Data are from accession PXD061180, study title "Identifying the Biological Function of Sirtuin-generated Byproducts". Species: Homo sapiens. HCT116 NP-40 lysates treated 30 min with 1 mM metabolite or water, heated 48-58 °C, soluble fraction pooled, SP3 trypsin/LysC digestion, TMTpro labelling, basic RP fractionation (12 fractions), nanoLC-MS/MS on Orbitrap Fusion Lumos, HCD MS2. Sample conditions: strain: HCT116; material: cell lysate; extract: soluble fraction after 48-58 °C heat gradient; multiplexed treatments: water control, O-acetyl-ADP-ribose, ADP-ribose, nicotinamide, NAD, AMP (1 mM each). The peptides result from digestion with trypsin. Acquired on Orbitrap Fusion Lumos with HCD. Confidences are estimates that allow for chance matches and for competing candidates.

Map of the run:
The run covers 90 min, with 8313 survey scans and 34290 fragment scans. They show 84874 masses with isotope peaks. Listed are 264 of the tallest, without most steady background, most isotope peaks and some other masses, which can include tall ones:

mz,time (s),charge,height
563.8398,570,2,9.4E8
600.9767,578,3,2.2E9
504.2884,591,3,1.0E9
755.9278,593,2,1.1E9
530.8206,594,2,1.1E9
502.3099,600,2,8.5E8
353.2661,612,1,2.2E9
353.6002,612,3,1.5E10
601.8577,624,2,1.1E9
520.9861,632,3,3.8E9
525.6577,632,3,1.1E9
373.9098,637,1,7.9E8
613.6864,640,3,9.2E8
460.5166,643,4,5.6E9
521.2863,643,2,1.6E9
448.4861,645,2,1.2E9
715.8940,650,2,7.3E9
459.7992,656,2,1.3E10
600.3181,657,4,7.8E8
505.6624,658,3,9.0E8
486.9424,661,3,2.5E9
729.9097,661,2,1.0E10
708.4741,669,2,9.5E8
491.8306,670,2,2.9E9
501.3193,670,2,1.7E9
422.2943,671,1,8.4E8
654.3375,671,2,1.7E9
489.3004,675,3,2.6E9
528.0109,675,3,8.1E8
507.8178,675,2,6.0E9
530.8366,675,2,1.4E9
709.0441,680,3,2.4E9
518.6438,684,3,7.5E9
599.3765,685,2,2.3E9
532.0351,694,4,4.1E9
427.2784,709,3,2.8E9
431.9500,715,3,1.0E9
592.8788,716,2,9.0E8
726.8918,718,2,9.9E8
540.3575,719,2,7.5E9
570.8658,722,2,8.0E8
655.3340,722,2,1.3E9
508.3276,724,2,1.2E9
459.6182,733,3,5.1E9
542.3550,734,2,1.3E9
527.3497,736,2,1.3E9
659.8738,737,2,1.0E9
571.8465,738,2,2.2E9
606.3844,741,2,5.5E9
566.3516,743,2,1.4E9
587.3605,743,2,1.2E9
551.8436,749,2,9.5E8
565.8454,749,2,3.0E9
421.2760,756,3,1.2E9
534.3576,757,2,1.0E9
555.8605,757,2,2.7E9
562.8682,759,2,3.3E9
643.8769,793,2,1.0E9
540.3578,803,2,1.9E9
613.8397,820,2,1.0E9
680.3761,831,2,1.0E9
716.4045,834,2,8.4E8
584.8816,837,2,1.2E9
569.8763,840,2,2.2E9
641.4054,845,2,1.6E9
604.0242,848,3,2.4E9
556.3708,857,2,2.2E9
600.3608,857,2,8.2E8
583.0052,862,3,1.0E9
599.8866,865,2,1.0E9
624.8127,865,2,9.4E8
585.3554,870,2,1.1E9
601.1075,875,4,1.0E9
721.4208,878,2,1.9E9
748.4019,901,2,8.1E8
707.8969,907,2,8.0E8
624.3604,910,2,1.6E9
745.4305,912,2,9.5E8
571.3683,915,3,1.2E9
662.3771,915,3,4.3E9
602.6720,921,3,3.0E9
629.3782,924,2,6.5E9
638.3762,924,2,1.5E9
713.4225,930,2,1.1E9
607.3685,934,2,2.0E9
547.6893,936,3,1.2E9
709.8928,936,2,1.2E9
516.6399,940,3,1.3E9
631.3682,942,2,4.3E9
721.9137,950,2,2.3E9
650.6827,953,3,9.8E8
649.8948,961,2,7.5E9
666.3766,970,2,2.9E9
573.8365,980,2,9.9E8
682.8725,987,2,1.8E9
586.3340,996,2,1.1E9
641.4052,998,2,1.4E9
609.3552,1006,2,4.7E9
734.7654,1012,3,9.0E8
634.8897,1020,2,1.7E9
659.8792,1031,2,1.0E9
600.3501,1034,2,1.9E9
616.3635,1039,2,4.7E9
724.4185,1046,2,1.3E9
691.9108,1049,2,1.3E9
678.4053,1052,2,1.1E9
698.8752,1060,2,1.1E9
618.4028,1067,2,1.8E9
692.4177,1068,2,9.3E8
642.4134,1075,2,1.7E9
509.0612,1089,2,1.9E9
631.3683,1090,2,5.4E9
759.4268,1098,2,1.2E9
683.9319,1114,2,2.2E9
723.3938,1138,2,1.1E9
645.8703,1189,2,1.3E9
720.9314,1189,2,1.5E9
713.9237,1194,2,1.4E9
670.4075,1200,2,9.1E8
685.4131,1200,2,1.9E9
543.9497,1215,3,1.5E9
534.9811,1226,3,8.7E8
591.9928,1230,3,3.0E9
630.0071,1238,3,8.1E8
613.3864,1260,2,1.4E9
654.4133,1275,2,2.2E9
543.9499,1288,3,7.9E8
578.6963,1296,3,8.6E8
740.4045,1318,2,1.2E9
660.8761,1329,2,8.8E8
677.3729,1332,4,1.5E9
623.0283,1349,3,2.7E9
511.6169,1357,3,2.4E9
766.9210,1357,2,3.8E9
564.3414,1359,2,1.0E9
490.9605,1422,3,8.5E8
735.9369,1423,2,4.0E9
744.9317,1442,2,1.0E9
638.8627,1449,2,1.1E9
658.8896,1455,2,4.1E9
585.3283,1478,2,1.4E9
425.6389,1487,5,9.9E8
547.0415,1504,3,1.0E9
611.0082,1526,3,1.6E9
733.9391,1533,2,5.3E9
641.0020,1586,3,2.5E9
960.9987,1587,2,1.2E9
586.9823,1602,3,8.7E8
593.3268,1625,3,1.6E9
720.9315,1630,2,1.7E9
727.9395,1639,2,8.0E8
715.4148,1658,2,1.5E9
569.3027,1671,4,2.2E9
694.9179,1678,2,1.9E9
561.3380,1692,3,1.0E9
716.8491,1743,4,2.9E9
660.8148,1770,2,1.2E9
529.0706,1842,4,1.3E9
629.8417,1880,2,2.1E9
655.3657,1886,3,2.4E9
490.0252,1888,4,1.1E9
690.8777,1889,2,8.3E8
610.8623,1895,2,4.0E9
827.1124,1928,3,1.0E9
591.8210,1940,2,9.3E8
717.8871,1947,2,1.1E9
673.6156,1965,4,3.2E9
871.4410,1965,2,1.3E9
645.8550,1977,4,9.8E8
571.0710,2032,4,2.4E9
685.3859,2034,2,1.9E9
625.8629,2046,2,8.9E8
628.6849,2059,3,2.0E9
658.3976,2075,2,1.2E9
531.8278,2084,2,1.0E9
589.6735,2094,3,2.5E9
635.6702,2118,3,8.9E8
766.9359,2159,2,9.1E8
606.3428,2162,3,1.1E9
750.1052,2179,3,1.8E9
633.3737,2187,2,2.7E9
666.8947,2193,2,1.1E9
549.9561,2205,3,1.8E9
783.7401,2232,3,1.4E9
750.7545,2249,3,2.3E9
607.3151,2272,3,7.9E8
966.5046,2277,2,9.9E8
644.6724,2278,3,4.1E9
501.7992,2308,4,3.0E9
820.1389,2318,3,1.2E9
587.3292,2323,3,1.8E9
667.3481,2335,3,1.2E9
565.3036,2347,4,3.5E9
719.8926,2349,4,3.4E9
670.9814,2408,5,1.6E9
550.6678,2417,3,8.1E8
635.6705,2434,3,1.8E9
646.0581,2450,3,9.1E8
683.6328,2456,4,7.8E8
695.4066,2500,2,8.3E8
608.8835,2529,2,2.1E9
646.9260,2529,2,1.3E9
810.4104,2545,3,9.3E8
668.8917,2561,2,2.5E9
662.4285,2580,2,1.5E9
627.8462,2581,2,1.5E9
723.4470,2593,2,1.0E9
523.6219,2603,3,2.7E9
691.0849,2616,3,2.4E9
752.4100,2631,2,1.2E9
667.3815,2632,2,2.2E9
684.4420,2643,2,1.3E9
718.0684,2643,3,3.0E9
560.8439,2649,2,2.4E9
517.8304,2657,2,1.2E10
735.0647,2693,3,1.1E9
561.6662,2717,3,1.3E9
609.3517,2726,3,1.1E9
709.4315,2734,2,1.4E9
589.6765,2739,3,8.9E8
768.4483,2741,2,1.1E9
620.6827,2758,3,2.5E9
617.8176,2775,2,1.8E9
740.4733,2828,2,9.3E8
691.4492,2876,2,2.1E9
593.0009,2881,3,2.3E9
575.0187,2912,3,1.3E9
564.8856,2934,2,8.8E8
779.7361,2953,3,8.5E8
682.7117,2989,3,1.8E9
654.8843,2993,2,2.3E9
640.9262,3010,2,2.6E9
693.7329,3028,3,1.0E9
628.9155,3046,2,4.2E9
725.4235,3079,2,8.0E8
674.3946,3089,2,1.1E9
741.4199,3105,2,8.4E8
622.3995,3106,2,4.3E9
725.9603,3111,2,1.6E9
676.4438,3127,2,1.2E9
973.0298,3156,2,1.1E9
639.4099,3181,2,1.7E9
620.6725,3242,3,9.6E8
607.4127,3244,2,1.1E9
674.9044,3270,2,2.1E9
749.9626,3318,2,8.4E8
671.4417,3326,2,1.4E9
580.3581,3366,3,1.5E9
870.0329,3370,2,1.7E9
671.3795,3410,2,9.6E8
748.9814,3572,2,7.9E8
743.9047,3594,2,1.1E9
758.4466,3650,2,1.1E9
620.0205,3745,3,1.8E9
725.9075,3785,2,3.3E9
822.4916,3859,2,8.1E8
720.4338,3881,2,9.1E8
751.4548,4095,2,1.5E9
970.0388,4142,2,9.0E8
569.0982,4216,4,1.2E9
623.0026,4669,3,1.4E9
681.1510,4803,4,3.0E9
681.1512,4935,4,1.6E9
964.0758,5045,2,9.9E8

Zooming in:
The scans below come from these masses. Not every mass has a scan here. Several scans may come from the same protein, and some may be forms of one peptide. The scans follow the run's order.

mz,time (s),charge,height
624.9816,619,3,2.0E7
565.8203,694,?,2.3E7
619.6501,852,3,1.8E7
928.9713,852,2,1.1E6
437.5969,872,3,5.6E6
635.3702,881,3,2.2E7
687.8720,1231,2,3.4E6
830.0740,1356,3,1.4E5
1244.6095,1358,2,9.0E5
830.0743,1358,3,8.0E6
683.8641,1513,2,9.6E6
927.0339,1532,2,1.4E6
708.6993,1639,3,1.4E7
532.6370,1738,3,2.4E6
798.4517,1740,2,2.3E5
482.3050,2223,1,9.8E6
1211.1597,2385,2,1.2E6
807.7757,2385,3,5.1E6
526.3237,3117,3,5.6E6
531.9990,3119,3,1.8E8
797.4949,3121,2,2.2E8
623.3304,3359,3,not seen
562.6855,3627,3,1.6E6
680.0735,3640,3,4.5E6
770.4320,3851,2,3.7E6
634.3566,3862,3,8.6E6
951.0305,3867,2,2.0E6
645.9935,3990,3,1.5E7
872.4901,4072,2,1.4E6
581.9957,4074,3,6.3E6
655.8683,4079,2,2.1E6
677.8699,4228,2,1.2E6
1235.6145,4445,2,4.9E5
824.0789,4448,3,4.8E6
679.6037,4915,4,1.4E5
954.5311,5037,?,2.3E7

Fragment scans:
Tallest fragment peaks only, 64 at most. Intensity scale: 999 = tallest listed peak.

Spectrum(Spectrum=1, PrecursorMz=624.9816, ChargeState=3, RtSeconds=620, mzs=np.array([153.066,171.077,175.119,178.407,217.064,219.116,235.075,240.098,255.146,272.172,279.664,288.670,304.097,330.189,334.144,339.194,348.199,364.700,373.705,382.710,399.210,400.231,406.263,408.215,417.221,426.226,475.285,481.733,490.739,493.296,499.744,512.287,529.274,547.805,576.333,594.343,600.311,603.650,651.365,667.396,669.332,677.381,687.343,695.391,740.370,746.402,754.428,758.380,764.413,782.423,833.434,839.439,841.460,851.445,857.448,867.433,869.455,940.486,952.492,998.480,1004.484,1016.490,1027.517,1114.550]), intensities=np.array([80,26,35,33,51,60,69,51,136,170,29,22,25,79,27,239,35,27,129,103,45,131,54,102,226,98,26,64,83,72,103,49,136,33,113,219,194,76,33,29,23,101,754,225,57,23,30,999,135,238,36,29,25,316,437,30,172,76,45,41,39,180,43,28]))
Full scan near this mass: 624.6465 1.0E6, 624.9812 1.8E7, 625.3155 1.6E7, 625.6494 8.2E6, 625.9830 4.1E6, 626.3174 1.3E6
Peptide: (tmtpro)-TSTTSSM(ox)VASAEQPR
Probability correct: 99%
Protein: Protein phosphatase inhibitor 2 family member B (PPP1R2B, Q6NXS1) (or a close relative)
Marked peaks: 175.12 -> y1 | 272.17 -> y2 | 400.23 -> y3 | 529.27 -> y4 | 600.31 -> y5 | 687.34 -> y6 | 758.38 -> y7 | 857.45 -> y8 | 1004.48 -> y9 | 406.26 -> b1 | 493.30 -> b2 | 594.34 -> b3 | 695.39 -> b4 | 782.42 -> b5 | 869.46 -> b6 | 1016.49 -> b7 | 255.15 -> y2-NH3 | 669.33 -> y6-H2O | 740.37 -> y7-H2O | 839.44 -> y8-H2O | 940.49 -> y9-CH4SO | 1027.52 -> y10-CH4SO | 1114.55 -> y11-CH4SO | 475.29 -> b2-H2O | 576.33 -> b3-H2O | 677.38 -> b4-H2O | 764.41 -> b5-H2O | 851.45 -> b6-H2O | 952.49 -> b7-CH4SO | 998.48 -> b7-H2O | 667.40 -> a4 | 754.43 -> a5 | 841.46 -> a6 | 603.65 -> parent-CH4SO³⁺ | 217.06 -> internal-SM(ox)-H2O | 235.08 -> internal-SM(ox) | 334.14 -> internal-SM(ox)V

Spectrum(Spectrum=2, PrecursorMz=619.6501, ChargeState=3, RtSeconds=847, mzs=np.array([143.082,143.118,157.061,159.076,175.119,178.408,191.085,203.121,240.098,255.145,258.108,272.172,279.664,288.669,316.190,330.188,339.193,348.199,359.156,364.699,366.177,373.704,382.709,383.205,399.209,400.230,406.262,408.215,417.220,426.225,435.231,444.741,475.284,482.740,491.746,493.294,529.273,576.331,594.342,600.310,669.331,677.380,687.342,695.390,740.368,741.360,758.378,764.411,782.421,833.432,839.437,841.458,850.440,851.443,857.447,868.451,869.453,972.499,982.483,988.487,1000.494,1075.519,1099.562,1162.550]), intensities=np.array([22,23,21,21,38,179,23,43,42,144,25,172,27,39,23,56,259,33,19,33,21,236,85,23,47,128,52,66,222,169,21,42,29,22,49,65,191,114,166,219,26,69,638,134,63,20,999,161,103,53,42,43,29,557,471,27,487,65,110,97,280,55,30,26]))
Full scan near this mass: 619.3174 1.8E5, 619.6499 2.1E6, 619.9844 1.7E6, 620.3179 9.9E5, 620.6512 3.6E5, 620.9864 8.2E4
Relative to scan 1, this peptide measures about 15.99 Da lighter. Shared peaks include that scan's y1, y2, y3, y4, y5, y6, y7 and y8. Shifted by that mass: scan 1's b7 to 1000.49, y9 to 988.49.
Peptide: (tmtpro)-TSTTSSMVASAEQPR
Probability correct: 99%
Protein: Protein phosphatase inhibitor 2 family member B (PPP1R2B, Q6NXS1) (or a close relative)
Marked peaks: 175.12 -> y1 | 272.17 -> y2 | 400.23 -> y3 | 529.27 -> y4 | 600.31 -> y5 | 687.34 -> y6 | 758.38 -> y7 | 857.45 -> y8 | 988.49 -> y9 | 1075.52 -> y10 | 1162.55 -> y11 | 406.26 -> b1 | 493.29 -> b2 | 594.34 -> b3 | 695.39 -> b4 | 782.42 -> b5 | 869.45 -> b6 | 1000.49 -> b7 | 1099.56 -> b8 | 255.15 -> y2-NH3 | 383.21 -> y3-NH3 | 669.33 -> y6-H2O | 740.37 -> y7-H2O | 741.36 -> y7-NH3 | 839.44 -> y8-H2O | 475.28 -> b2-H2O | 576.33 -> b3-H2O | 677.38 -> b4-H2O | 764.41 -> b5-H2O | 851.44 -> b6-H2O | 982.48 -> b7-H2O | 841.46 -> a6 | 972.50 -> a7 | 159.08 -> internal-AS | 240.10 -> internal-EQ-H2O | 258.11 -> internal-EQ | 359.16 -> internal-ASAE

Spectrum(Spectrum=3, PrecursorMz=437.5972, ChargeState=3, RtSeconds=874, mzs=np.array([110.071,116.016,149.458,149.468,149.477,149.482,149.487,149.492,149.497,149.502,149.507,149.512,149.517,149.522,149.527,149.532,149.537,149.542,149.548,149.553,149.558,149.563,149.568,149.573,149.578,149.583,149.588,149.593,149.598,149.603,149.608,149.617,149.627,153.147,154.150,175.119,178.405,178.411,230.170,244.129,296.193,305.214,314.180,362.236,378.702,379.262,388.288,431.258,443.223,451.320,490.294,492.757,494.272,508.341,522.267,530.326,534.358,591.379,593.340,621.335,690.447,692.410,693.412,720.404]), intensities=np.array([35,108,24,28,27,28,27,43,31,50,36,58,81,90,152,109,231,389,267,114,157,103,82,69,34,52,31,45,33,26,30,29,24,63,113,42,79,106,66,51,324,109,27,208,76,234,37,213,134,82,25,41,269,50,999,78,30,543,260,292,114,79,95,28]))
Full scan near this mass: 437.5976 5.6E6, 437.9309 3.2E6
Peptide: (tmtpro)-GC(cam)VVGT(-h2o)K(tmtpro)
Probability correct: 90%
Protein: Large ribosomal subunit protein uL3 (RPL3, P39023)
Marked peaks: 451.32 -> y1 | 534.36 -> y2 | 591.38 -> y3 | 296.19 -> y3²⁺ | 690.45 -> y4 | 362.24 -> b1 | 522.27 -> b2 | 621.34 -> b3 | 720.40 -> b4 | 494.27 -> a2 | 593.34 -> a3 | 692.41 -> a4 | 305.21 -> intact tag

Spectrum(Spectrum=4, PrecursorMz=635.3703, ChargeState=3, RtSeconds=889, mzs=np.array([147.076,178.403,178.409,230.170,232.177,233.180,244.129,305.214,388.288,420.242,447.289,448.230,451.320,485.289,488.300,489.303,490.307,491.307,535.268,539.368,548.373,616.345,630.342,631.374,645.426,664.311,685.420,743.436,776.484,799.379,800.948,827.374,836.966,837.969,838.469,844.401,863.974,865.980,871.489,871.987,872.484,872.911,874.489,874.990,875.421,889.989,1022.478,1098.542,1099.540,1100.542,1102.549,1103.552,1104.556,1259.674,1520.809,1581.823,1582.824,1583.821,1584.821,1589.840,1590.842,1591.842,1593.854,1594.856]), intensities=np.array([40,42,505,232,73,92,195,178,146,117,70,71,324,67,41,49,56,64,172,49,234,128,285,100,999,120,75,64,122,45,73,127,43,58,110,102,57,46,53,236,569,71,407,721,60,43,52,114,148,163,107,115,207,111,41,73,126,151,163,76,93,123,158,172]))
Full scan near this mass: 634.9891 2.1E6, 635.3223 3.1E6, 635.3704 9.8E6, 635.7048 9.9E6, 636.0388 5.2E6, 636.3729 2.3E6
Peptide: (tmtpro)-DDEYK(tmtpro)PPK(tmtpro)
Probability correct: 99%
Protein: Zinc transporter 7 (SLC30A7, Q8NEW0)
Marked peaks: 451.32 -> y1 | 548.37 -> y2 | 645.43 -> y3 | 539.37 -> y4²⁺ | 685.42 -> y6²⁺ | 420.24 -> b1 | 535.27 -> b2 | 664.31 -> b3 | 827.37 -> b4 | 1259.67 -> b5 | 630.34 -> b5²⁺ | 799.38 -> a4 | 305.21 -> intact tag

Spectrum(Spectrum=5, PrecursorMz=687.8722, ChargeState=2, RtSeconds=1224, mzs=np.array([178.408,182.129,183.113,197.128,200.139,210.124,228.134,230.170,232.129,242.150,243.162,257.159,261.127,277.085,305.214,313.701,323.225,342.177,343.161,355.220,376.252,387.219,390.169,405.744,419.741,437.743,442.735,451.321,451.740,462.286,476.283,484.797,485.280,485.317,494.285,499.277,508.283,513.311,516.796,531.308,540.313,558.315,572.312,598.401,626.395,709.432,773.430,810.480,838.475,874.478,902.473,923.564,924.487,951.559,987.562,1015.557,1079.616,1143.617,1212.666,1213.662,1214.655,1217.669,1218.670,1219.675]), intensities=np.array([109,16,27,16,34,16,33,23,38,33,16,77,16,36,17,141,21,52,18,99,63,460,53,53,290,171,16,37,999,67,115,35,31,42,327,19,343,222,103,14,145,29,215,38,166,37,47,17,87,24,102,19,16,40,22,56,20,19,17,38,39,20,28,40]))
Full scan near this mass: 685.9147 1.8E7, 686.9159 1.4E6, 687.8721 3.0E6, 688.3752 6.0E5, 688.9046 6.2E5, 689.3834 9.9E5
Peptide: (tmtpro)-AHLM(ox)EIQVN
Probability correct: 99%
Protein: Large ribosomal subunit protein uL3 (RPL3, P39023)
Marked peaks: 232.13 -> y2 | 376.25 -> b1 | 513.31 -> b2 | 626.40 -> b3 | 773.43 -> b4 | 387.22 -> b4²⁺ | 902.47 -> b5 | 451.74 -> b5²⁺ | 1015.56 -> b6 | 508.28 -> b6²⁺ | 1143.62 -> b7 | 572.31 -> b7²⁺ | 342.18 -> y3-H2O | 343.16 -> y3-NH3 | 709.43 -> b4-CH4SO | 838.48 -> b5-CH4SO | 442.74 -> b5-H2O²⁺ | 951.56 -> b6-CH4SO | 499.28 -> b6-H2O²⁺ | 1079.62 -> b7-CH4SO | 485.32 -> a2 | 598.40 -> a3 | 874.48 -> a5 | 987.56 -> a6 | 200.14 -> internal-QV-CO | 228.13 -> internal-QV | 242.15 -> internal-IQ | 261.13 -> internal-LM(ox) | 277.09 -> internal-M(ox)E | 390.17 -> internal-LM(ox)E | 305.21 -> intact tag

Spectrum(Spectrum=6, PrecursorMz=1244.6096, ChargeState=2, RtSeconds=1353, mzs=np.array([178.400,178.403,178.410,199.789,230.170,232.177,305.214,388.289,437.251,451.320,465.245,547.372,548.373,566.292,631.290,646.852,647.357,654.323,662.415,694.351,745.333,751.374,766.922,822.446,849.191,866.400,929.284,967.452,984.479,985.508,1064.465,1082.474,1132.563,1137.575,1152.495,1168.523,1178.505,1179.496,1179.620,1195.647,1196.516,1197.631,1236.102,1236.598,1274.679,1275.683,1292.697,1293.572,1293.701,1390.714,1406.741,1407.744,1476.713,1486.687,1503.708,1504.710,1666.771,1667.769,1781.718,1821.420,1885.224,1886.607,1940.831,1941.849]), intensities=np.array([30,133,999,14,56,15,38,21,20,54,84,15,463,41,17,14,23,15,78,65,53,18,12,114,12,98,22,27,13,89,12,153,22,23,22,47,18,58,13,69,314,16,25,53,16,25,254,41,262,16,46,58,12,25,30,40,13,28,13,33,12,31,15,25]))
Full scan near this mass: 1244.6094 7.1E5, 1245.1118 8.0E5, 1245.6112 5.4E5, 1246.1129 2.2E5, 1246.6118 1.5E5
Peptide: (tmtpro)-C(cam)TQGDTDNPPLYC(cam)NPK(tmtpro)
Probability correct: 99%
Protein: Endogenous retroviral envelope protein HEMO (ERVMER34-1, Q9H9K5)
Marked peaks: 451.32 -> y1 | 548.37 -> y2 | 662.42 -> y3 | 822.45 -> y4 | 985.51 -> y5 | 1195.65 -> y7 | 1292.70 -> y8 | 646.85 -> y8²⁺ | 1406.74 -> y9 | 465.25 -> b1 | 566.29 -> b2 | 694.35 -> b3 | 751.37 -> b4 | 866.40 -> b5 | 967.45 -> b6 | 1082.47 -> b7 | 1196.52 -> b8 | 1293.57 -> b9 | 1503.71 -> b11 | 1666.77 -> b12 | 1940.83 -> b14 | 1275.68 -> y8-NH3 | 1064.47 -> b7-H2O | 1178.51 -> b8-H2O | 1179.50 -> b8-NH3 | 1486.69 -> b11-NH3 | 437.25 -> a1 | 1168.52 -> a8 | 1236.10 -> parent-NH3²⁺ | 631.29 -> internal-PPLYC(cam) | 745.33 -> internal-PPLYC(cam)N | 305.21 -> intact tag | 1236.60 -> parent-NH3²⁺+i | 1293.70 -> y8+i | 1407.74 -> y9+i | 1504.71 -> b11+i | 1941.85 -> b14+i

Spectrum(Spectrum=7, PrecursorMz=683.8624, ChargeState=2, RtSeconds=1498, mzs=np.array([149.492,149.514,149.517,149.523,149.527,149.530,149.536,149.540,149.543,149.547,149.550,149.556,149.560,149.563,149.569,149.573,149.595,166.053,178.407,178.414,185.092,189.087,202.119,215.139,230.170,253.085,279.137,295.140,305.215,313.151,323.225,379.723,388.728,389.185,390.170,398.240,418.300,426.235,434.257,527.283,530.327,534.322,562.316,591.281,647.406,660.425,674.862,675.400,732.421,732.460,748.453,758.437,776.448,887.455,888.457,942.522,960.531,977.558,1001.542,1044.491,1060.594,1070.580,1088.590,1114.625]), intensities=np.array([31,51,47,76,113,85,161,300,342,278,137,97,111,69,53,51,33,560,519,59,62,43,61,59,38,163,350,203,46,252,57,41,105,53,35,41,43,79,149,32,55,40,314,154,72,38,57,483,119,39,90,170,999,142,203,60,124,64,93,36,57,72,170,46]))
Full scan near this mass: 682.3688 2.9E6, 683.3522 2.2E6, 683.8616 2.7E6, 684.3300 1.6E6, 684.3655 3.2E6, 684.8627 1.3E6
Peptide: (tmtpro)-EQLTPSQIM(ox)
Probability correct: 99%
Protein: Transcription factor A, mitochondrial (TFAM, Q00059)
Marked peaks: 166.05 -> y1 | 279.14 -> y2 | 591.28 -> y5 | 434.26 -> b1 | 562.32 -> b2 | 675.40 -> b3 | 776.45 -> b4 | 960.53 -> b6 | 1088.59 -> b7 | 215.14 -> y2-CH4SO | 389.19 -> y3-H2O | 390.17 -> y3-NH3 | 527.28 -> y5-CH4SO | 758.44 -> b4-H2O | 942.52 -> b6-H2O | 1070.58 -> b7-H2O | 534.32 -> a2 | 647.41 -> a3 | 748.45 -> a4 | 1060.59 -> a7 | 674.86 -> parent-H2O²⁺ | 185.09 -> internal-PS | 295.14 -> internal-PSQ-H2O | 313.15 -> internal-PSQ | 426.24 -> internal-PSQI | 305.22 -> intact tag

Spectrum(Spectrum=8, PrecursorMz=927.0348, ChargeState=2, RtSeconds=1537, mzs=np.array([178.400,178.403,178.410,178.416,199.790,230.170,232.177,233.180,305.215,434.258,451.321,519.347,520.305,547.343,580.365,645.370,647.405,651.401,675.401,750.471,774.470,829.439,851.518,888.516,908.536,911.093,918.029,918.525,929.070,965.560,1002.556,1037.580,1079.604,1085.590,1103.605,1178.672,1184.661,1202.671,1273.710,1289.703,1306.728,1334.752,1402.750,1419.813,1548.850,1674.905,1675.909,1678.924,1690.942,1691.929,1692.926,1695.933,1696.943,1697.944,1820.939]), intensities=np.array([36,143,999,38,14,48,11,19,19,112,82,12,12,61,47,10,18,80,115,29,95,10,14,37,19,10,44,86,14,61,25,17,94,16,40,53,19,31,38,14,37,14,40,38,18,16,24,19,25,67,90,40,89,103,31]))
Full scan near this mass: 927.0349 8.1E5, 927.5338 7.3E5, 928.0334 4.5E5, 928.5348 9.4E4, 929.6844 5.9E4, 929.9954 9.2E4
Peptide: (tmtpro)-EIQVNGGTVAEK(tmtpro)
Probability correct: 99%
Protein: Large ribosomal subunit protein uL3 (RPL3, P39023)
Marked peaks: 451.32 -> y1 | 580.37 -> y2 | 651.40 -> y3 | 750.47 -> y4 | 851.52 -> y5 | 908.54 -> y6 | 965.56 -> y7 | 1079.60 -> y8 | 1178.67 -> y9 | 1306.73 -> y10 | 1419.81 -> y11 | 434.26 -> b1 | 547.34 -> b2 | 675.40 -> b3 | 774.47 -> b4 | 888.52 -> b5 | 1002.56 -> b7 | 1103.61 -> b8 | 1202.67 -> b9 | 1273.71 -> b10 | 1402.75 -> b11 | 1289.70 -> y10-NH3 | 1085.59 -> b8-H2O | 1184.66 -> b9-H2O | 519.35 -> a2 | 647.41 -> a3 | 918.03 -> parent-H2O²⁺ | 918.53 -> parent-NH3²⁺ | 305.22 -> intact tag

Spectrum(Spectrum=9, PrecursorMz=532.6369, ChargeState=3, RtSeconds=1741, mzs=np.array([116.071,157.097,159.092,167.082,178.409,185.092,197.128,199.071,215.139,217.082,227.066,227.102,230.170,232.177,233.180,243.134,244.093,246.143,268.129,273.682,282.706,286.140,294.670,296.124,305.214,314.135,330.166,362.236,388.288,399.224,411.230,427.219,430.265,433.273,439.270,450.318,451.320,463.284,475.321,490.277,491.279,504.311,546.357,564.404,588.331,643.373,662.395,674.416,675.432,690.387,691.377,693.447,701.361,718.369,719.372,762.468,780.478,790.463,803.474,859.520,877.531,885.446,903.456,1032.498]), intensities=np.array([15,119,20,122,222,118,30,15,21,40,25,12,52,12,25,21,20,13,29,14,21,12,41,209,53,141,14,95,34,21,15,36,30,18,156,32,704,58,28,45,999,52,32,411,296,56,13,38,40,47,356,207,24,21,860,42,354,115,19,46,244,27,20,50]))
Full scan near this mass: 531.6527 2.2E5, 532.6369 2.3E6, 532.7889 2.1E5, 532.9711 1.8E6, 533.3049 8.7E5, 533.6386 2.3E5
Peptide: (tmtpro)-GEPMPSELK(tmtpro)
Probability correct: 99%
Protein: Glyoxylate reductase/hydroxypyruvate reductase (GRHPR, Q9UBQ7)
Marked peaks: 451.32 -> y1 | 564.40 -> y2 | 282.71 -> y2²⁺ | 693.45 -> y3 | 780.48 -> y4 | 877.53 -> y5 | 439.27 -> y5²⁺ | 362.24 -> b1 | 491.28 -> b2 | 588.33 -> b3 | 719.37 -> b4 | 903.46 -> b6 | 1032.50 -> b7 | 675.43 -> y3-H2O | 762.47 -> y4-H2O | 859.52 -> y5-H2O | 430.27 -> y5-H2O²⁺ | 701.36 -> b4-H2O | 885.45 -> b6-H2O | 463.28 -> a2 | 691.38 -> a4 | 157.10 -> internal-PS-CO | 167.08 -> internal-PS-H2O | 185.09 -> internal-PS | 199.07 -> internal-SE-H2O | 215.14 -> internal-EL-CO | 217.08 -> internal-SE | 227.10 -> internal-EP | 243.13 -> internal-EL | 296.12 -> internal-PSE-H2O | 314.14 -> internal-PSE | 330.17 -> internal-SEL | 427.22 -> internal-PSEL | 305.21 -> intact tag

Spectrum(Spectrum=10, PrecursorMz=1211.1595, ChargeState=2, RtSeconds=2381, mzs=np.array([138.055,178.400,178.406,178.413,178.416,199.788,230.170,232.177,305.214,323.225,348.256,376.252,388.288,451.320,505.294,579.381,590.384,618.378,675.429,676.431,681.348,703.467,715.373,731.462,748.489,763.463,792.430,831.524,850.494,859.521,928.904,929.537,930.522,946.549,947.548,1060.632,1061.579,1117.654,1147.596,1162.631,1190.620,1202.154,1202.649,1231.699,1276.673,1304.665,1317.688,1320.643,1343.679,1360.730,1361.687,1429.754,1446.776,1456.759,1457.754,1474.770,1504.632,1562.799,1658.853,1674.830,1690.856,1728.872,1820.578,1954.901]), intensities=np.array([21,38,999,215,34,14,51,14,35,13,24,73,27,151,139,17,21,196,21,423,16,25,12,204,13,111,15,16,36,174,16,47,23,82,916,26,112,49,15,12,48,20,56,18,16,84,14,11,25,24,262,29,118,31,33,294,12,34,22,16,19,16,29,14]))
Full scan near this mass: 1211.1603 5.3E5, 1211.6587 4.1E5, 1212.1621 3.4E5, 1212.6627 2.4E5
Peptide: (tmtpro)-AELLQSDENGIPSSPQK(tmtpro)
Probability correct: 99%
Protein: Equilibrative nucleoside transporter 2 (SLC29A2, Q14542)
Marked peaks: 451.32 -> y1 | 579.38 -> y2 | 676.43 -> y3 | 763.46 -> y4 | 850.49 -> y5 | 947.55 -> y6 | 1060.63 -> y7 | 1117.65 -> y8 | 1231.70 -> y9 | 1360.73 -> y10 | 1562.80 -> y12 | 1690.86 -> y13 | 376.25 -> b1 | 505.29 -> b2 | 618.38 -> b3 | 731.46 -> b4 | 859.52 -> b5 | 946.55 -> b6 | 1061.58 -> b7 | 1190.62 -> b8 | 1304.67 -> b9 | 1361.69 -> b10 | 1474.77 -> b11 | 1658.85 -> b13 | 930.52 -> y6-NH3 | 1343.68 -> b10-H2O | 1456.76 -> b11-H2O | 1457.75 -> b11-NH3 | 1728.87 -> b14-NH3 | 348.26 -> a1 | 590.38 -> a3 | 703.47 -> a4 | 831.52 -> a5 | 1162.63 -> a8 | 1276.67 -> a9 | 1446.78 -> a11 | 1202.15 -> parent-H2O²⁺ | 1202.65 -> parent-NH3²⁺ | 305.21 -> intact tag

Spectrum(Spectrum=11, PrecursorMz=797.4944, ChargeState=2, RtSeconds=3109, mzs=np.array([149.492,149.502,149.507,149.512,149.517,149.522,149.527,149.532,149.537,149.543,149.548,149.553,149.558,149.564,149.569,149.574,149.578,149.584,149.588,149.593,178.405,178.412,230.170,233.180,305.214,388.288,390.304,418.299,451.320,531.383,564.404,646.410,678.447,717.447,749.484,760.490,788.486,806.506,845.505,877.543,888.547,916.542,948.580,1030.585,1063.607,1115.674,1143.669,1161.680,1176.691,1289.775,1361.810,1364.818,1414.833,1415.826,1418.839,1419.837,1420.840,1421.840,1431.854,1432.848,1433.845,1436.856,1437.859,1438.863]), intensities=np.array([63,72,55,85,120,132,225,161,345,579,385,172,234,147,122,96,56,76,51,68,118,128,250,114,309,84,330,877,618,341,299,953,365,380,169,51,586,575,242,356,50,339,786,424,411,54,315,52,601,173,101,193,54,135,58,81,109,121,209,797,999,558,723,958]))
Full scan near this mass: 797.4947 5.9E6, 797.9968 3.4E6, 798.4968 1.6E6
Peptide: (tmtpro)-ILDAAGANLK(tmtpro)
Probability correct: 99%
Protein: Glyoxylate reductase/hydroxypyruvate reductase (GRHPR, Q9UBQ7)
Marked peaks: 451.32 -> y1 | 564.40 -> y2 | 678.45 -> y3 | 749.48 -> y4 | 806.51 -> y5 | 877.54 -> y6 | 948.58 -> y7 | 1063.61 -> y8 | 1176.69 -> y9 | 418.30 -> b1 | 531.38 -> b2 | 646.41 -> b3 | 717.45 -> b4 | 788.49 -> b5 | 845.51 -> b6 | 916.54 -> b7 | 1030.59 -> b8 | 1143.67 -> b9 | 390.30 -> a1 | 760.49 -> a5 | 888.55 -> a7 | 1115.67 -> a9 | 305.21 -> intact tag

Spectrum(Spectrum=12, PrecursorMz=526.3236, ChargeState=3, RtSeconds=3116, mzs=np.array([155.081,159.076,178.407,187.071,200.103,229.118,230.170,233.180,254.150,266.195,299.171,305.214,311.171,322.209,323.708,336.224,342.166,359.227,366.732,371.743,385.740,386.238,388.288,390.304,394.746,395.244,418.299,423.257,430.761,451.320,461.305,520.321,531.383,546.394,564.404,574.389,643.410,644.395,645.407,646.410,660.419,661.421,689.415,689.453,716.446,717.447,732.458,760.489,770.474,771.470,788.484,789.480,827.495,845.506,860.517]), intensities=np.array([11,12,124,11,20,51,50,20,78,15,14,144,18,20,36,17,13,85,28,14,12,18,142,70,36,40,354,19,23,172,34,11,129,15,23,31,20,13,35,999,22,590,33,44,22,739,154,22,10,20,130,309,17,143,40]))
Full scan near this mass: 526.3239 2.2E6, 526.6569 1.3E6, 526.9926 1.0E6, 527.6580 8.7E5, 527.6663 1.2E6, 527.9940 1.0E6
Against scan 11, this peptide measures about 17.03 Da lighter. Recurring here: scan 11's b1, b2, b3, b4, b5, b6, y1 and y2. Shifted by that mass: that scan's y3 to 661.42, y4 to 732.46, y5 to 789.48, y6 to 860.52.
Peptide: (tmtpro)-ILDAAGAN(-nh3)LK(tmtpro)
Probability correct: 75%
Protein: Glyoxylate reductase/hydroxypyruvate reductase (GRHPR, Q9UBQ7), if the peptide is right
Marked peaks: 451.32 -> y1 | 564.40 -> y2 | 661.42 -> y3 | 732.46 -> y4 | 366.73 -> y4²⁺ | 789.48 -> y5 | 395.24 -> y5²⁺ | 860.52 -> y6 | 430.76 -> y6²⁺ | 418.30 -> b1 | 531.38 -> b2 | 646.41 -> b3 | 717.45 -> b4 | 788.48 -> b5 | 845.51 -> b6 | 546.39 -> y2-H2O | 643.41 -> y3-H2O | 644.40 -> y3-NH3 | 770.47 -> b5-H2O | 827.50 -> b6-H2O | 390.30 -> a1 | 689.45 -> a4 | 760.49 -> a5 | 520.32 -> parent-H2O³⁺ | 159.08 -> internal-DA-CO | 187.07 -> internal-DA | 200.10 -> internal-AAG | 229.12 -> internal-LD | 305.21 -> intact tag

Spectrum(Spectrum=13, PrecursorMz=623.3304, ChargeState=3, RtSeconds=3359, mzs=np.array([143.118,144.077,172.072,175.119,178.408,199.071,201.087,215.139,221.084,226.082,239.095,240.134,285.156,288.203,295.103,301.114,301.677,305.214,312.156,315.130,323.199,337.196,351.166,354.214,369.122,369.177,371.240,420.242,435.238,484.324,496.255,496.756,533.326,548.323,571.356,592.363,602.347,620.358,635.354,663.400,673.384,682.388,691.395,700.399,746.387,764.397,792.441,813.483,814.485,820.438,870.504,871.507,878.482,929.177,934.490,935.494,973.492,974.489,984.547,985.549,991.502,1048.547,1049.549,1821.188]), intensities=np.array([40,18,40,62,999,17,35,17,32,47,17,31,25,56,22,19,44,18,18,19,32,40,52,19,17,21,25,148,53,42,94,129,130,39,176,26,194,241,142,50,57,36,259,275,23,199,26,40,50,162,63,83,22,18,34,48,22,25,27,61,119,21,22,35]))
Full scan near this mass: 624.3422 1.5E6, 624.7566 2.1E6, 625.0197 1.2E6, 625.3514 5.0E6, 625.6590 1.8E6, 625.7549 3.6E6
Peptide: (tmtpro)-DLSAENGLESLM(ox)LR
Probability correct: 99%
Protein: Carboxypeptidase D (CPD, O75976)
Marked peaks: 175.12 -> y1 | 288.20 -> y2 | 435.24 -> y3 | 548.32 -> y4 | 635.35 -> y5 | 764.40 -> y6 | 1048.55 -> y9 | 420.24 -> b1 | 533.33 -> b2 | 620.36 -> b3 | 691.40 -> b4 | 820.44 -> b5 | 991.50 -> b7 | 371.24 -> y3-CH4SO | 484.32 -> y4-CH4SO | 571.36 -> y5-CH4SO | 700.40 -> y6-CH4SO | 746.39 -> y6-H2O | 813.48 -> y7-CH4SO | 870.50 -> y8-CH4SO | 984.55 -> y9-CH4SO | 602.35 -> b3-H2O | 673.38 -> b4-H2O | 973.49 -> b7-H2O | 592.36 -> a3 | 663.40 -> a4 | 792.44 -> a5 | 934.49 -> parent²⁺ | 144.08 -> internal-NG-CO | 172.07 -> internal-NG | 201.09 -> internal-AE | 285.16 -> internal-NGL | 301.11 -> internal-ENG | 315.13 -> internal-AEN | 305.21 -> intact tag | 974.49 -> b7-H2O+i | 1049.55 -> y9+i

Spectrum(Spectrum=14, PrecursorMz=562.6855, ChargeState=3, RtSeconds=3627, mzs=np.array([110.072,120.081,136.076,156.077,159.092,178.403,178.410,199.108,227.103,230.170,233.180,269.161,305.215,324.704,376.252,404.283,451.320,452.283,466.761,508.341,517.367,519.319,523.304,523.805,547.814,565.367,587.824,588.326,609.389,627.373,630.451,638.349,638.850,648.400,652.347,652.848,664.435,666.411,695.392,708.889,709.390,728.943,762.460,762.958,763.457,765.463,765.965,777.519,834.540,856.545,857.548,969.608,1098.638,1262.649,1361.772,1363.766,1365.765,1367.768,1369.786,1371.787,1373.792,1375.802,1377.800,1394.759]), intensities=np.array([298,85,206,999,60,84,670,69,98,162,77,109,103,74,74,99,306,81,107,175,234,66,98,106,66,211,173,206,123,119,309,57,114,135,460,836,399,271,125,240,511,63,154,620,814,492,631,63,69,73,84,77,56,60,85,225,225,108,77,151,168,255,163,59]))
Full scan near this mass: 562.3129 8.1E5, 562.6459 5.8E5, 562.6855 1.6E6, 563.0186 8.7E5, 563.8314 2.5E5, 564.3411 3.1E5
Peptide: (tmtpro)-FLVIGNAGTGK(tmtpro) at M+1
Probability correct: 90%
Protein: Ras-related protein Rab-4A (RAB4A, P20338)
Marked peaks: 451.32 -> y1 | 508.34 -> y2 | 609.39 -> y3 | 666.41 -> y4 | 452.28 -> b1 | 565.37 -> b2 | 664.44 -> b3 | 777.52 -> b4 | 834.54 -> b5 | 648.40 -> y4-H2O | 324.70 -> y4-H2O²⁺ | 120.08 -> imm. F | 305.22 -> intact tag

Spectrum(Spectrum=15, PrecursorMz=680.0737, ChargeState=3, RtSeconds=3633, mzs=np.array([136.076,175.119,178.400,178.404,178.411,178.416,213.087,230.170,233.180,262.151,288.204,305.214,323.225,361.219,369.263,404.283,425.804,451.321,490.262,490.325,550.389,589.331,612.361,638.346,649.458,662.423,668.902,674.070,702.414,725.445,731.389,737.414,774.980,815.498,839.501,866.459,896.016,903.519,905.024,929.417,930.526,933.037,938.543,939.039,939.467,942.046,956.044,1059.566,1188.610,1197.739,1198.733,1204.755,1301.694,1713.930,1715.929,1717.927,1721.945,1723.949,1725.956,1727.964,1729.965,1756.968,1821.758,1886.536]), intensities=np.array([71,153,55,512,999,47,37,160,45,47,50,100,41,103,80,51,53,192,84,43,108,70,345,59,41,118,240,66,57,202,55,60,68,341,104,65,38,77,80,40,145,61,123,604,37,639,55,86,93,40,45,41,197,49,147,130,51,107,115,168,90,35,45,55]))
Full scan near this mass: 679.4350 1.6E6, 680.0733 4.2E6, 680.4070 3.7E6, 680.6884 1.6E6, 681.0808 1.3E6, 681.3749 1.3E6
Peptide: (tmtpro)-K(tmtpro)LEEDLLVEVSR
Probability correct: 99%
Protein: Choline/ethanolamine kinase (CHKB, Q9Y259)
Marked peaks: 175.12 -> y1 | 262.15 -> y2 | 361.22 -> y3 | 490.26 -> y4 | 589.33 -> y5 | 702.41 -> y6 | 815.50 -> y7 | 930.53 -> y8 | 1059.57 -> y9 | 1188.61 -> y10 | 1301.69 -> y11 | 369.26 -> b1²⁺ | 425.80 -> b2²⁺ | 490.33 -> b3²⁺ | 612.36 -> b5²⁺ | 668.90 -> b6²⁺ | 725.45 -> b7²⁺ | 774.98 -> b8²⁺ | 839.50 -> b9²⁺ | 674.07 -> parent-H2O³⁺ | 305.21 -> intact tag

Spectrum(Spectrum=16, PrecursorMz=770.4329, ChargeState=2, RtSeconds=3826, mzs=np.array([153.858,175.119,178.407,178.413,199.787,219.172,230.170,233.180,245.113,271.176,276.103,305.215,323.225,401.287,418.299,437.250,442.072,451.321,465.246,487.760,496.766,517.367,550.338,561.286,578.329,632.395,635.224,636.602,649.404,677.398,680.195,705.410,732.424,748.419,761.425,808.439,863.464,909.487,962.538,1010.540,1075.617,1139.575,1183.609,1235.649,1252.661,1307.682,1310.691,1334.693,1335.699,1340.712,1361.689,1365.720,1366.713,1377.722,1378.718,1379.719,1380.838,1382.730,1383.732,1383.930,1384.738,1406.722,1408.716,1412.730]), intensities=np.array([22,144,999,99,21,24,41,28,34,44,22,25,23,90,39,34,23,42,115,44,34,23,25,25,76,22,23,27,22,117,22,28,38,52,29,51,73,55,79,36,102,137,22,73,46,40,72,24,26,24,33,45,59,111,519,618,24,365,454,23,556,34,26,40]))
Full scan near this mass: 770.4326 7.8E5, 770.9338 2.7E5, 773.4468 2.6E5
Peptide: (tmtpro)-C(cam)LVMTTEILR
Probability correct: 99%
Protein: Exosome RNA helicase MTR4 (MTREX, P42285)
Marked peaks: 175.12 -> y1 | 401.29 -> y3 | 732.42 -> y6 | 863.46 -> y7 | 962.54 -> y8 | 1075.62 -> y9 | 465.25 -> b1 | 578.33 -> b2 | 677.40 -> b3 | 808.44 -> b4 | 909.49 -> b5 | 1010.54 -> b6 | 1139.58 -> b7 | 1252.66 -> b8 | 271.18 -> y2-NH3 | 437.25 -> a1 | 550.34 -> a2 | 649.40 -> a3 | 761.43 -> parent-H2O²⁺ | 305.22 -> intact tag

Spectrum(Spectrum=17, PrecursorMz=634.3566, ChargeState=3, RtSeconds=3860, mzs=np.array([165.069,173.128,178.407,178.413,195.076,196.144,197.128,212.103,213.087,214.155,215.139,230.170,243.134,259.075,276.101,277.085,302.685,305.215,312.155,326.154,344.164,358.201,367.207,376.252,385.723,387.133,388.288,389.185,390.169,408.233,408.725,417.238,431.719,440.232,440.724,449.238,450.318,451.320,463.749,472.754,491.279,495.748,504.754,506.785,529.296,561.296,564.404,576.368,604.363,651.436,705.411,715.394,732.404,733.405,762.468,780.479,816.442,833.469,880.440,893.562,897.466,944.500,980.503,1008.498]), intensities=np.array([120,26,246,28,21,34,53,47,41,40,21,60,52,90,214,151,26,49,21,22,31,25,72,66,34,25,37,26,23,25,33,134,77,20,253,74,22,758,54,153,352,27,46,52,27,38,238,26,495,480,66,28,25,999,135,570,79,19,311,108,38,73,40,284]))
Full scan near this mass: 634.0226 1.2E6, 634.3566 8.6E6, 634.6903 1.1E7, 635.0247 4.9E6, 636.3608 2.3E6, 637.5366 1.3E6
Peptide: (tmtpro)-ADLEM(ox)QIESLK(tmtpro)
Probability correct: 99%
Protein: Keratin, type I cytoskeletal 14 (KRT14, P02533) (or a close relative), a common contaminant
Marked peaks: 451.32 -> y1 | 564.40 -> y2 | 651.44 -> y3 | 780.48 -> y4 | 893.56 -> y5 | 376.25 -> b1 | 491.28 -> b2 | 604.36 -> b3 | 733.41 -> b4 | 880.44 -> b5 | 1008.50 -> b6 | 762.47 -> y4-H2O | 715.39 -> b4-H2O | 816.44 -> b5-CH4SO | 944.50 -> b6-CH4SO | 576.37 -> a3 | 705.41 -> a4 | 980.50 -> a6 | 215.14 -> internal-LE-CO | 243.13 -> internal-LE | 259.08 -> internal-EM(ox)-H2O | 276.10 -> internal-M(ox)Q | 277.09 -> internal-EM(ox) | 389.19 -> internal-M(ox)QI | 390.17 -> internal-LEM(ox) | 305.22 -> intact tag

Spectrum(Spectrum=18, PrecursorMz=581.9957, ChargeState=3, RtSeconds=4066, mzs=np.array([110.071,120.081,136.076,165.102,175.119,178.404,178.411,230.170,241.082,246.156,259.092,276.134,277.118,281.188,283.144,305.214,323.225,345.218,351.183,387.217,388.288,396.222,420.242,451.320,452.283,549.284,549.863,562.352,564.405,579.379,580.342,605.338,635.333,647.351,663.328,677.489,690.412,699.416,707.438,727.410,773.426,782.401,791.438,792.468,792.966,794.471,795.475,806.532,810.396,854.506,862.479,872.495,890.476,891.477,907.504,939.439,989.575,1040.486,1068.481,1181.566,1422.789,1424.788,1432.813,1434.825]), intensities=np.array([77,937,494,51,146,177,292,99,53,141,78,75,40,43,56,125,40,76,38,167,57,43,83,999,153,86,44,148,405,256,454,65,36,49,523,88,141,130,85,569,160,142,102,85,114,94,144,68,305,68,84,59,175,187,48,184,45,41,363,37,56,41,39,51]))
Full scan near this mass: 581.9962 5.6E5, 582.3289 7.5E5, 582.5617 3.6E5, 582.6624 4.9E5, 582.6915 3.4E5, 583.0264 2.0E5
Peptide: (tmtpro)-FQFYFQQK(tmtpro)
Probability correct: 99%
Protein: Choline/ethanolamine kinase (CHKB, Q9Y259)
Marked peaks: 451.32 -> y1 | 579.38 -> y2 | 707.44 -> y3 | 854.51 -> y4 | 452.28 -> b1 | 580.34 -> b2 | 727.41 -> b3 | 890.48 -> b4 | 562.35 -> y2-NH3 | 690.41 -> y3-NH3 | 699.42 -> a3 | 862.48 -> a4 | 872.50 -> parent²⁺ | 276.13 -> internal-QF | 120.08 -> imm. F | 136.08 -> imm. Y | 305.21 -> intact tag | 891.48 -> b4+i

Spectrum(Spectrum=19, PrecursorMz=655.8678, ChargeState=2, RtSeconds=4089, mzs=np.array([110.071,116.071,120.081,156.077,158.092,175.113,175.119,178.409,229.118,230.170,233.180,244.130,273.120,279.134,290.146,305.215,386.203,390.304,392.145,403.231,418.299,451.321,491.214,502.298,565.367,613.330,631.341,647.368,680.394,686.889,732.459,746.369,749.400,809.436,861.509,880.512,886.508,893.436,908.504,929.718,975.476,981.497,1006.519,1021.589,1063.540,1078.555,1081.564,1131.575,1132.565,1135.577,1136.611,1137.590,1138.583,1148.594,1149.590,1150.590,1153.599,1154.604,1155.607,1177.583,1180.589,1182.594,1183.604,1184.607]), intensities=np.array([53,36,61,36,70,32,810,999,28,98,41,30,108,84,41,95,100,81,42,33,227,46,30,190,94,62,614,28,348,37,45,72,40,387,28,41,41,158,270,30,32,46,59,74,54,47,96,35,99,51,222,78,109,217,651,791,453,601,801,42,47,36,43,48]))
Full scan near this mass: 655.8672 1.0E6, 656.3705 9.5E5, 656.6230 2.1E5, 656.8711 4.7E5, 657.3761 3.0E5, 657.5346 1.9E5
Peptide: (tmtpro)-LFDEVLDR
Probability correct: 99%
Protein: Ubiquitin thioesterase ZRANB1 (ZRANB1, Q9UGI0)
Marked peaks: 175.12 -> y1 | 290.15 -> y2 | 403.23 -> y3 | 502.30 -> y4 | 631.34 -> y5 | 746.37 -> y6 | 893.44 -> y7 | 418.30 -> b1 | 565.37 -> b2 | 680.39 -> b3 | 809.44 -> b4 | 908.50 -> b5 | 1021.59 -> b6 | 1136.61 -> b7 | 158.09 -> y1-NH3 | 273.12 -> y2-NH3 | 386.20 -> y3-NH3 | 613.33 -> y5-H2O | 390.30 -> a1 | 880.51 -> a5 | 392.15 -> internal-FDE | 491.21 -> internal-FDEV | 120.08 -> imm. F | 305.22 -> intact tag

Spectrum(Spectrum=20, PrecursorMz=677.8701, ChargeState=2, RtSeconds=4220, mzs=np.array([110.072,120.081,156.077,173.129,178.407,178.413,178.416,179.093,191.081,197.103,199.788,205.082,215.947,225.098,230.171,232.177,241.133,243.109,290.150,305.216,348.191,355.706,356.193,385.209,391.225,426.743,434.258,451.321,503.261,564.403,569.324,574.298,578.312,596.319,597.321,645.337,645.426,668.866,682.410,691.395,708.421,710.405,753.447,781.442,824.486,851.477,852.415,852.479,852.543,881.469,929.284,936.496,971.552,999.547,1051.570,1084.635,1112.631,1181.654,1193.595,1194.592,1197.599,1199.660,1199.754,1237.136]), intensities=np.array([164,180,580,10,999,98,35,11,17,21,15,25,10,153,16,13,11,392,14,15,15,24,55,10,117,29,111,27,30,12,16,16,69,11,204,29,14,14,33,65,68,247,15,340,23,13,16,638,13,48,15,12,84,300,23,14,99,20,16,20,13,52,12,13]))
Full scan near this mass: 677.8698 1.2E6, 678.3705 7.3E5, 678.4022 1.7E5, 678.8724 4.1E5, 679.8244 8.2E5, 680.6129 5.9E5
Peptide: (tmtpro)-EYIAAFLSH
Probability correct: 99%
Protein: BRISC and BRCA1-A complex member 2 (BABAM2, Q9NXR7)
Marked peaks: 156.08 -> y1 | 243.11 -> y2 | 356.19 -> y3 | 503.26 -> y4 | 574.30 -> y5 | 645.34 -> y6 | 434.26 -> b1 | 597.32 -> b2 | 710.41 -> b3 | 781.44 -> b4 | 852.48 -> b5 | 999.55 -> b6 | 1112.63 -> b7 | 1199.66 -> b8 | 225.10 -> y2-H2O | 1181.65 -> b8-H2O | 569.32 -> a2 | 682.41 -> a3 | 753.45 -> a4 | 824.49 -> a5 | 971.55 -> a6 | 1084.64 -> a7 | 668.87 -> parent-H2O²⁺ | 290.15 -> internal-AAF | 348.19 -> internal-YIA | 110.07 -> imm. H | 120.08 -> imm. F | 305.22 -> intact tag

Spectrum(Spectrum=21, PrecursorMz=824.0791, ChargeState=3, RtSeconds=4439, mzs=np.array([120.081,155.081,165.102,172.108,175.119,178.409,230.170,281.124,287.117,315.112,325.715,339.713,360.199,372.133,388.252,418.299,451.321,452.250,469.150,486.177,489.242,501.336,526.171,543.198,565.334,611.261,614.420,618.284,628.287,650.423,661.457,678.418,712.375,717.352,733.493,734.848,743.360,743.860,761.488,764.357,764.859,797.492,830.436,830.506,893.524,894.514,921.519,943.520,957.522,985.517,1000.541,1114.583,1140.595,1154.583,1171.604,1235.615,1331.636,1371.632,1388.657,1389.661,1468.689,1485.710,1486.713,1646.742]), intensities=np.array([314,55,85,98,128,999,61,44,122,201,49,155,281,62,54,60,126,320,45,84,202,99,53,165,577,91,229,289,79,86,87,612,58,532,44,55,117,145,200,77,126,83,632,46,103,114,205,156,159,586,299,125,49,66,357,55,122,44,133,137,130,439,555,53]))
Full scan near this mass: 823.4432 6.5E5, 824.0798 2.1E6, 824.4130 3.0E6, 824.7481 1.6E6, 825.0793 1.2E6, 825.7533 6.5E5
Peptide: (tmtpro)-M(ox)LLFC(cam)PGC(cam)GNGLIVEEGQR
Probability correct: 99%
Protein: DNA-directed RNA polymerase III subunit RPC10 (POLR3K, Q9Y2Y1)
Marked peaks: 175.12 -> y1 | 360.20 -> y3 | 489.24 -> y4 | 618.28 -> y5 | 717.35 -> y6 | 830.44 -> y7 | 943.52 -> y8 | 1000.54 -> y9 | 1114.58 -> y10 | 1171.60 -> y11 | 1331.64 -> y12 | 1388.66 -> y13 | 1485.71 -> y14 | 743.36 -> y14²⁺ | 452.25 -> b1 | 565.33 -> b2 | 678.42 -> b3 | 985.52 -> b5 | 1154.58 -> y11-NH3 | 1371.63 -> y13-NH3 | 1468.69 -> y14-NH3 | 734.85 -> y14-NH3²⁺ | 501.34 -> b2-CH4SO | 614.42 -> b3-CH4SO | 761.49 -> b4-CH4SO | 921.52 -> b5-CH4SO | 650.42 -> a3 | 957.52 -> a5 | 1235.62 -> parent²⁺ | 155.08 -> internal-PG | 315.11 -> internal-C(cam)PG | 372.13 -> internal-PGC(cam)G | 486.18 -> internal-PGC(cam)GN | 543.20 -> internal-PGC(cam)GNG | 120.08 -> imm. F | 743.86 -> y14²⁺+i | 1389.66 -> y13+i | 1486.71 -> y14+i

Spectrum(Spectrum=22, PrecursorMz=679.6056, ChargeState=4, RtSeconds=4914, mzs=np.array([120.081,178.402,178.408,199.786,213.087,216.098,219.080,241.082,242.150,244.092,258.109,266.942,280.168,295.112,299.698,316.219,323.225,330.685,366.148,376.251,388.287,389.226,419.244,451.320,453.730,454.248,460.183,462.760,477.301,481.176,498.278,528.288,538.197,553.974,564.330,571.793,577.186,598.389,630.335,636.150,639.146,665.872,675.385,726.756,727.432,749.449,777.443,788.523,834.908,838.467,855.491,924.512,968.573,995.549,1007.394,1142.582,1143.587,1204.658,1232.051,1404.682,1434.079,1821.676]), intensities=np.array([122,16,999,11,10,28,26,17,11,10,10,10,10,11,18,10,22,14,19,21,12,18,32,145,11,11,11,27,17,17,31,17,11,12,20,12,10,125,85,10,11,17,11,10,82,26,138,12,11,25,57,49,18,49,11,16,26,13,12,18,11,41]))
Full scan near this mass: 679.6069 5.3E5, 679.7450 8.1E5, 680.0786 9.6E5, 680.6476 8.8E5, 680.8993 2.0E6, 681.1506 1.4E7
Peptide: (tmtpro)-ATSNVFAM(ox)FDQSQIQEFK(tmtpro)
Probability correct: 99%
Protein: Myosin regulatory light chain 12A (MYL12A, P19105) (or a close relative)
Marked peaks: 451.32 -> y1 | 598.39 -> y2 | 299.70 -> y2²⁺ | 727.43 -> y3 | 855.49 -> y4 | 968.57 -> y5 | 376.25 -> b1 | 477.30 -> b2 | 564.33 -> b3 | 777.44 -> b5 | 924.51 -> b6 | 995.55 -> b7 | 1142.58 -> b8 | 1404.68 -> b10 | 838.47 -> y4-NH3 | 419.24 -> y4-H2O²⁺ | 749.45 -> a5 | 366.15 -> internal-FAM(ox) | 481.18 -> internal-AM(ox)FD | 538.20 -> internal-M(ox)FDQ | 120.08 -> imm. F

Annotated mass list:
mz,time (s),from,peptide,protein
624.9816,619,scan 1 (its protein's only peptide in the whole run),(tmtpro)-TSTTSSM(ox)VASAEQPR,PPP1R2B (or a close relative) (rests on one peptide)
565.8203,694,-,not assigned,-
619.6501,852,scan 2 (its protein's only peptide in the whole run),(tmtpro)-TSTTSSMVASAEQPR,PPP1R2B (or a close relative) (rests on one peptide)
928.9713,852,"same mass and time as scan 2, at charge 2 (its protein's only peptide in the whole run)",(tmtpro)-TSTTSSMVASAEQPR,PPP1R2B (or a close relative) (rests on one peptide)
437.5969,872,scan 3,(tmtpro)-GC(cam)VVGT(-h2o)K(tmtpro),RPL3
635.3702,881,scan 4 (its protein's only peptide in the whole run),(tmtpro)-DDEYK(tmtpro)PPK(tmtpro),SLC30A7 (rests on one peptide)
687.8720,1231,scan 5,(tmtpro)-AHLM(ox)EIQVN,RPL3
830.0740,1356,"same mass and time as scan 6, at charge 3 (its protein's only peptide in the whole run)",(tmtpro)-C(cam)TQGDTDNPPLYC(cam)NPK(tmtpro),ERVMER34-1 (rests on one peptide)
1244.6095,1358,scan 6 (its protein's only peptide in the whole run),(tmtpro)-C(cam)TQGDTDNPPLYC(cam)NPK(tmtpro),ERVMER34-1 (rests on one peptide)
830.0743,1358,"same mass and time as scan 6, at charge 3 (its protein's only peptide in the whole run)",(tmtpro)-C(cam)TQGDTDNPPLYC(cam)NPK(tmtpro),ERVMER34-1 (rests on one peptide)
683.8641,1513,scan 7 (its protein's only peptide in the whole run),(tmtpro)-EQLTPSQIM(ox),TFAM (rests on one peptide)
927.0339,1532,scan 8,(tmtpro)-EIQVNGGTVAEK(tmtpro),RPL3
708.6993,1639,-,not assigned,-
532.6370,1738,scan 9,(tmtpro)-GEPMPSELK(tmtpro),GRHPR
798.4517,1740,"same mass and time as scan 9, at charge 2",(tmtpro)-GEPMPSELK(tmtpro),GRHPR
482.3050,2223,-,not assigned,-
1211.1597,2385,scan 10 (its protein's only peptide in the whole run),(tmtpro)-AELLQSDENGIPSSPQK(tmtpro),SLC29A2 (rests on one peptide)
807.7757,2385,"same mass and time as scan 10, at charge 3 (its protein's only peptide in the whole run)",(tmtpro)-AELLQSDENGIPSSPQK(tmtpro),SLC29A2 (rests on one peptide)
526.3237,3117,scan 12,(tmtpro)-ILDAAGAN(-nh3)LK(tmtpro) (uncertain),"GRHPR, if the peptide is right"
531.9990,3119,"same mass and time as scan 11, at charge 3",(tmtpro)-ILDAAGANLK(tmtpro),GRHPR
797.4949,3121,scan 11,(tmtpro)-ILDAAGANLK(tmtpro),GRHPR
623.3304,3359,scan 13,(tmtpro)-DLSAENGLESLM(ox)LR,CPD
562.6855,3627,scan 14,(tmtpro)-FLVIGNAGTGK(tmtpro) at M+1,RAB4A
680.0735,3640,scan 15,(tmtpro)-K(tmtpro)LEEDLLVEVSR,CHKB
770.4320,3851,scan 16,(tmtpro)-C(cam)LVMTTEILR,MTREX
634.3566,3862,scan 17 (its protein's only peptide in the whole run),(tmtpro)-ADLEM(ox)QIESLK(tmtpro),"KRT14 (or a close relative), a contaminant (rests on one peptide)"
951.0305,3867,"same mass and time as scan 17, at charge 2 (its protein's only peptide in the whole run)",(tmtpro)-ADLEM(ox)QIESLK(tmtpro),"KRT14 (or a close relative), a contaminant (rests on one peptide)"
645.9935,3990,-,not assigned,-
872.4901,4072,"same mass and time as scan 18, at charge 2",(tmtpro)-FQFYFQQK(tmtpro),CHKB
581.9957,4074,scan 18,(tmtpro)-FQFYFQQK(tmtpro),CHKB
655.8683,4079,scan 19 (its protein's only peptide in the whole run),(tmtpro)-LFDEVLDR,ZRANB1 (rests on one peptide)
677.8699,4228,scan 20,(tmtpro)-EYIAAFLSH,BABAM2
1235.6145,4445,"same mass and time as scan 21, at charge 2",(tmtpro)-M(ox)LLFC(cam)PGC(cam)GNGLIVEEGQR,POLR3K
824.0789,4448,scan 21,(tmtpro)-M(ox)LLFC(cam)PGC(cam)GNGLIVEEGQR,POLR3K
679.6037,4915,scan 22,(tmtpro)-ATSNVFAM(ox)FDQSQIQEFK(tmtpro),MYL12A (or a close relative)
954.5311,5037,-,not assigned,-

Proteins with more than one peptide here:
- Scans 3, 5 and 8: 3 peptides of Large ribosomal subunit protein uL3 (RPL3, P39023). These scans cover residues 178-193 and 335-341 of its 403 residues.
- Scans 9 and 11: 2 peptides of Glyoxylate reductase/hydroxypyruvate reductase (GRHPR, Q9UBQ7). These scans cover residues 67-76 and 319-327 of its 328 residues. Scan 12 may belong here too.
- Scans 15 and 18: 2 peptides of Choline/ethanolamine kinase (CHKB, Q9Y259). These scans cover residues 333-344 and 378-385 of its 395 residues.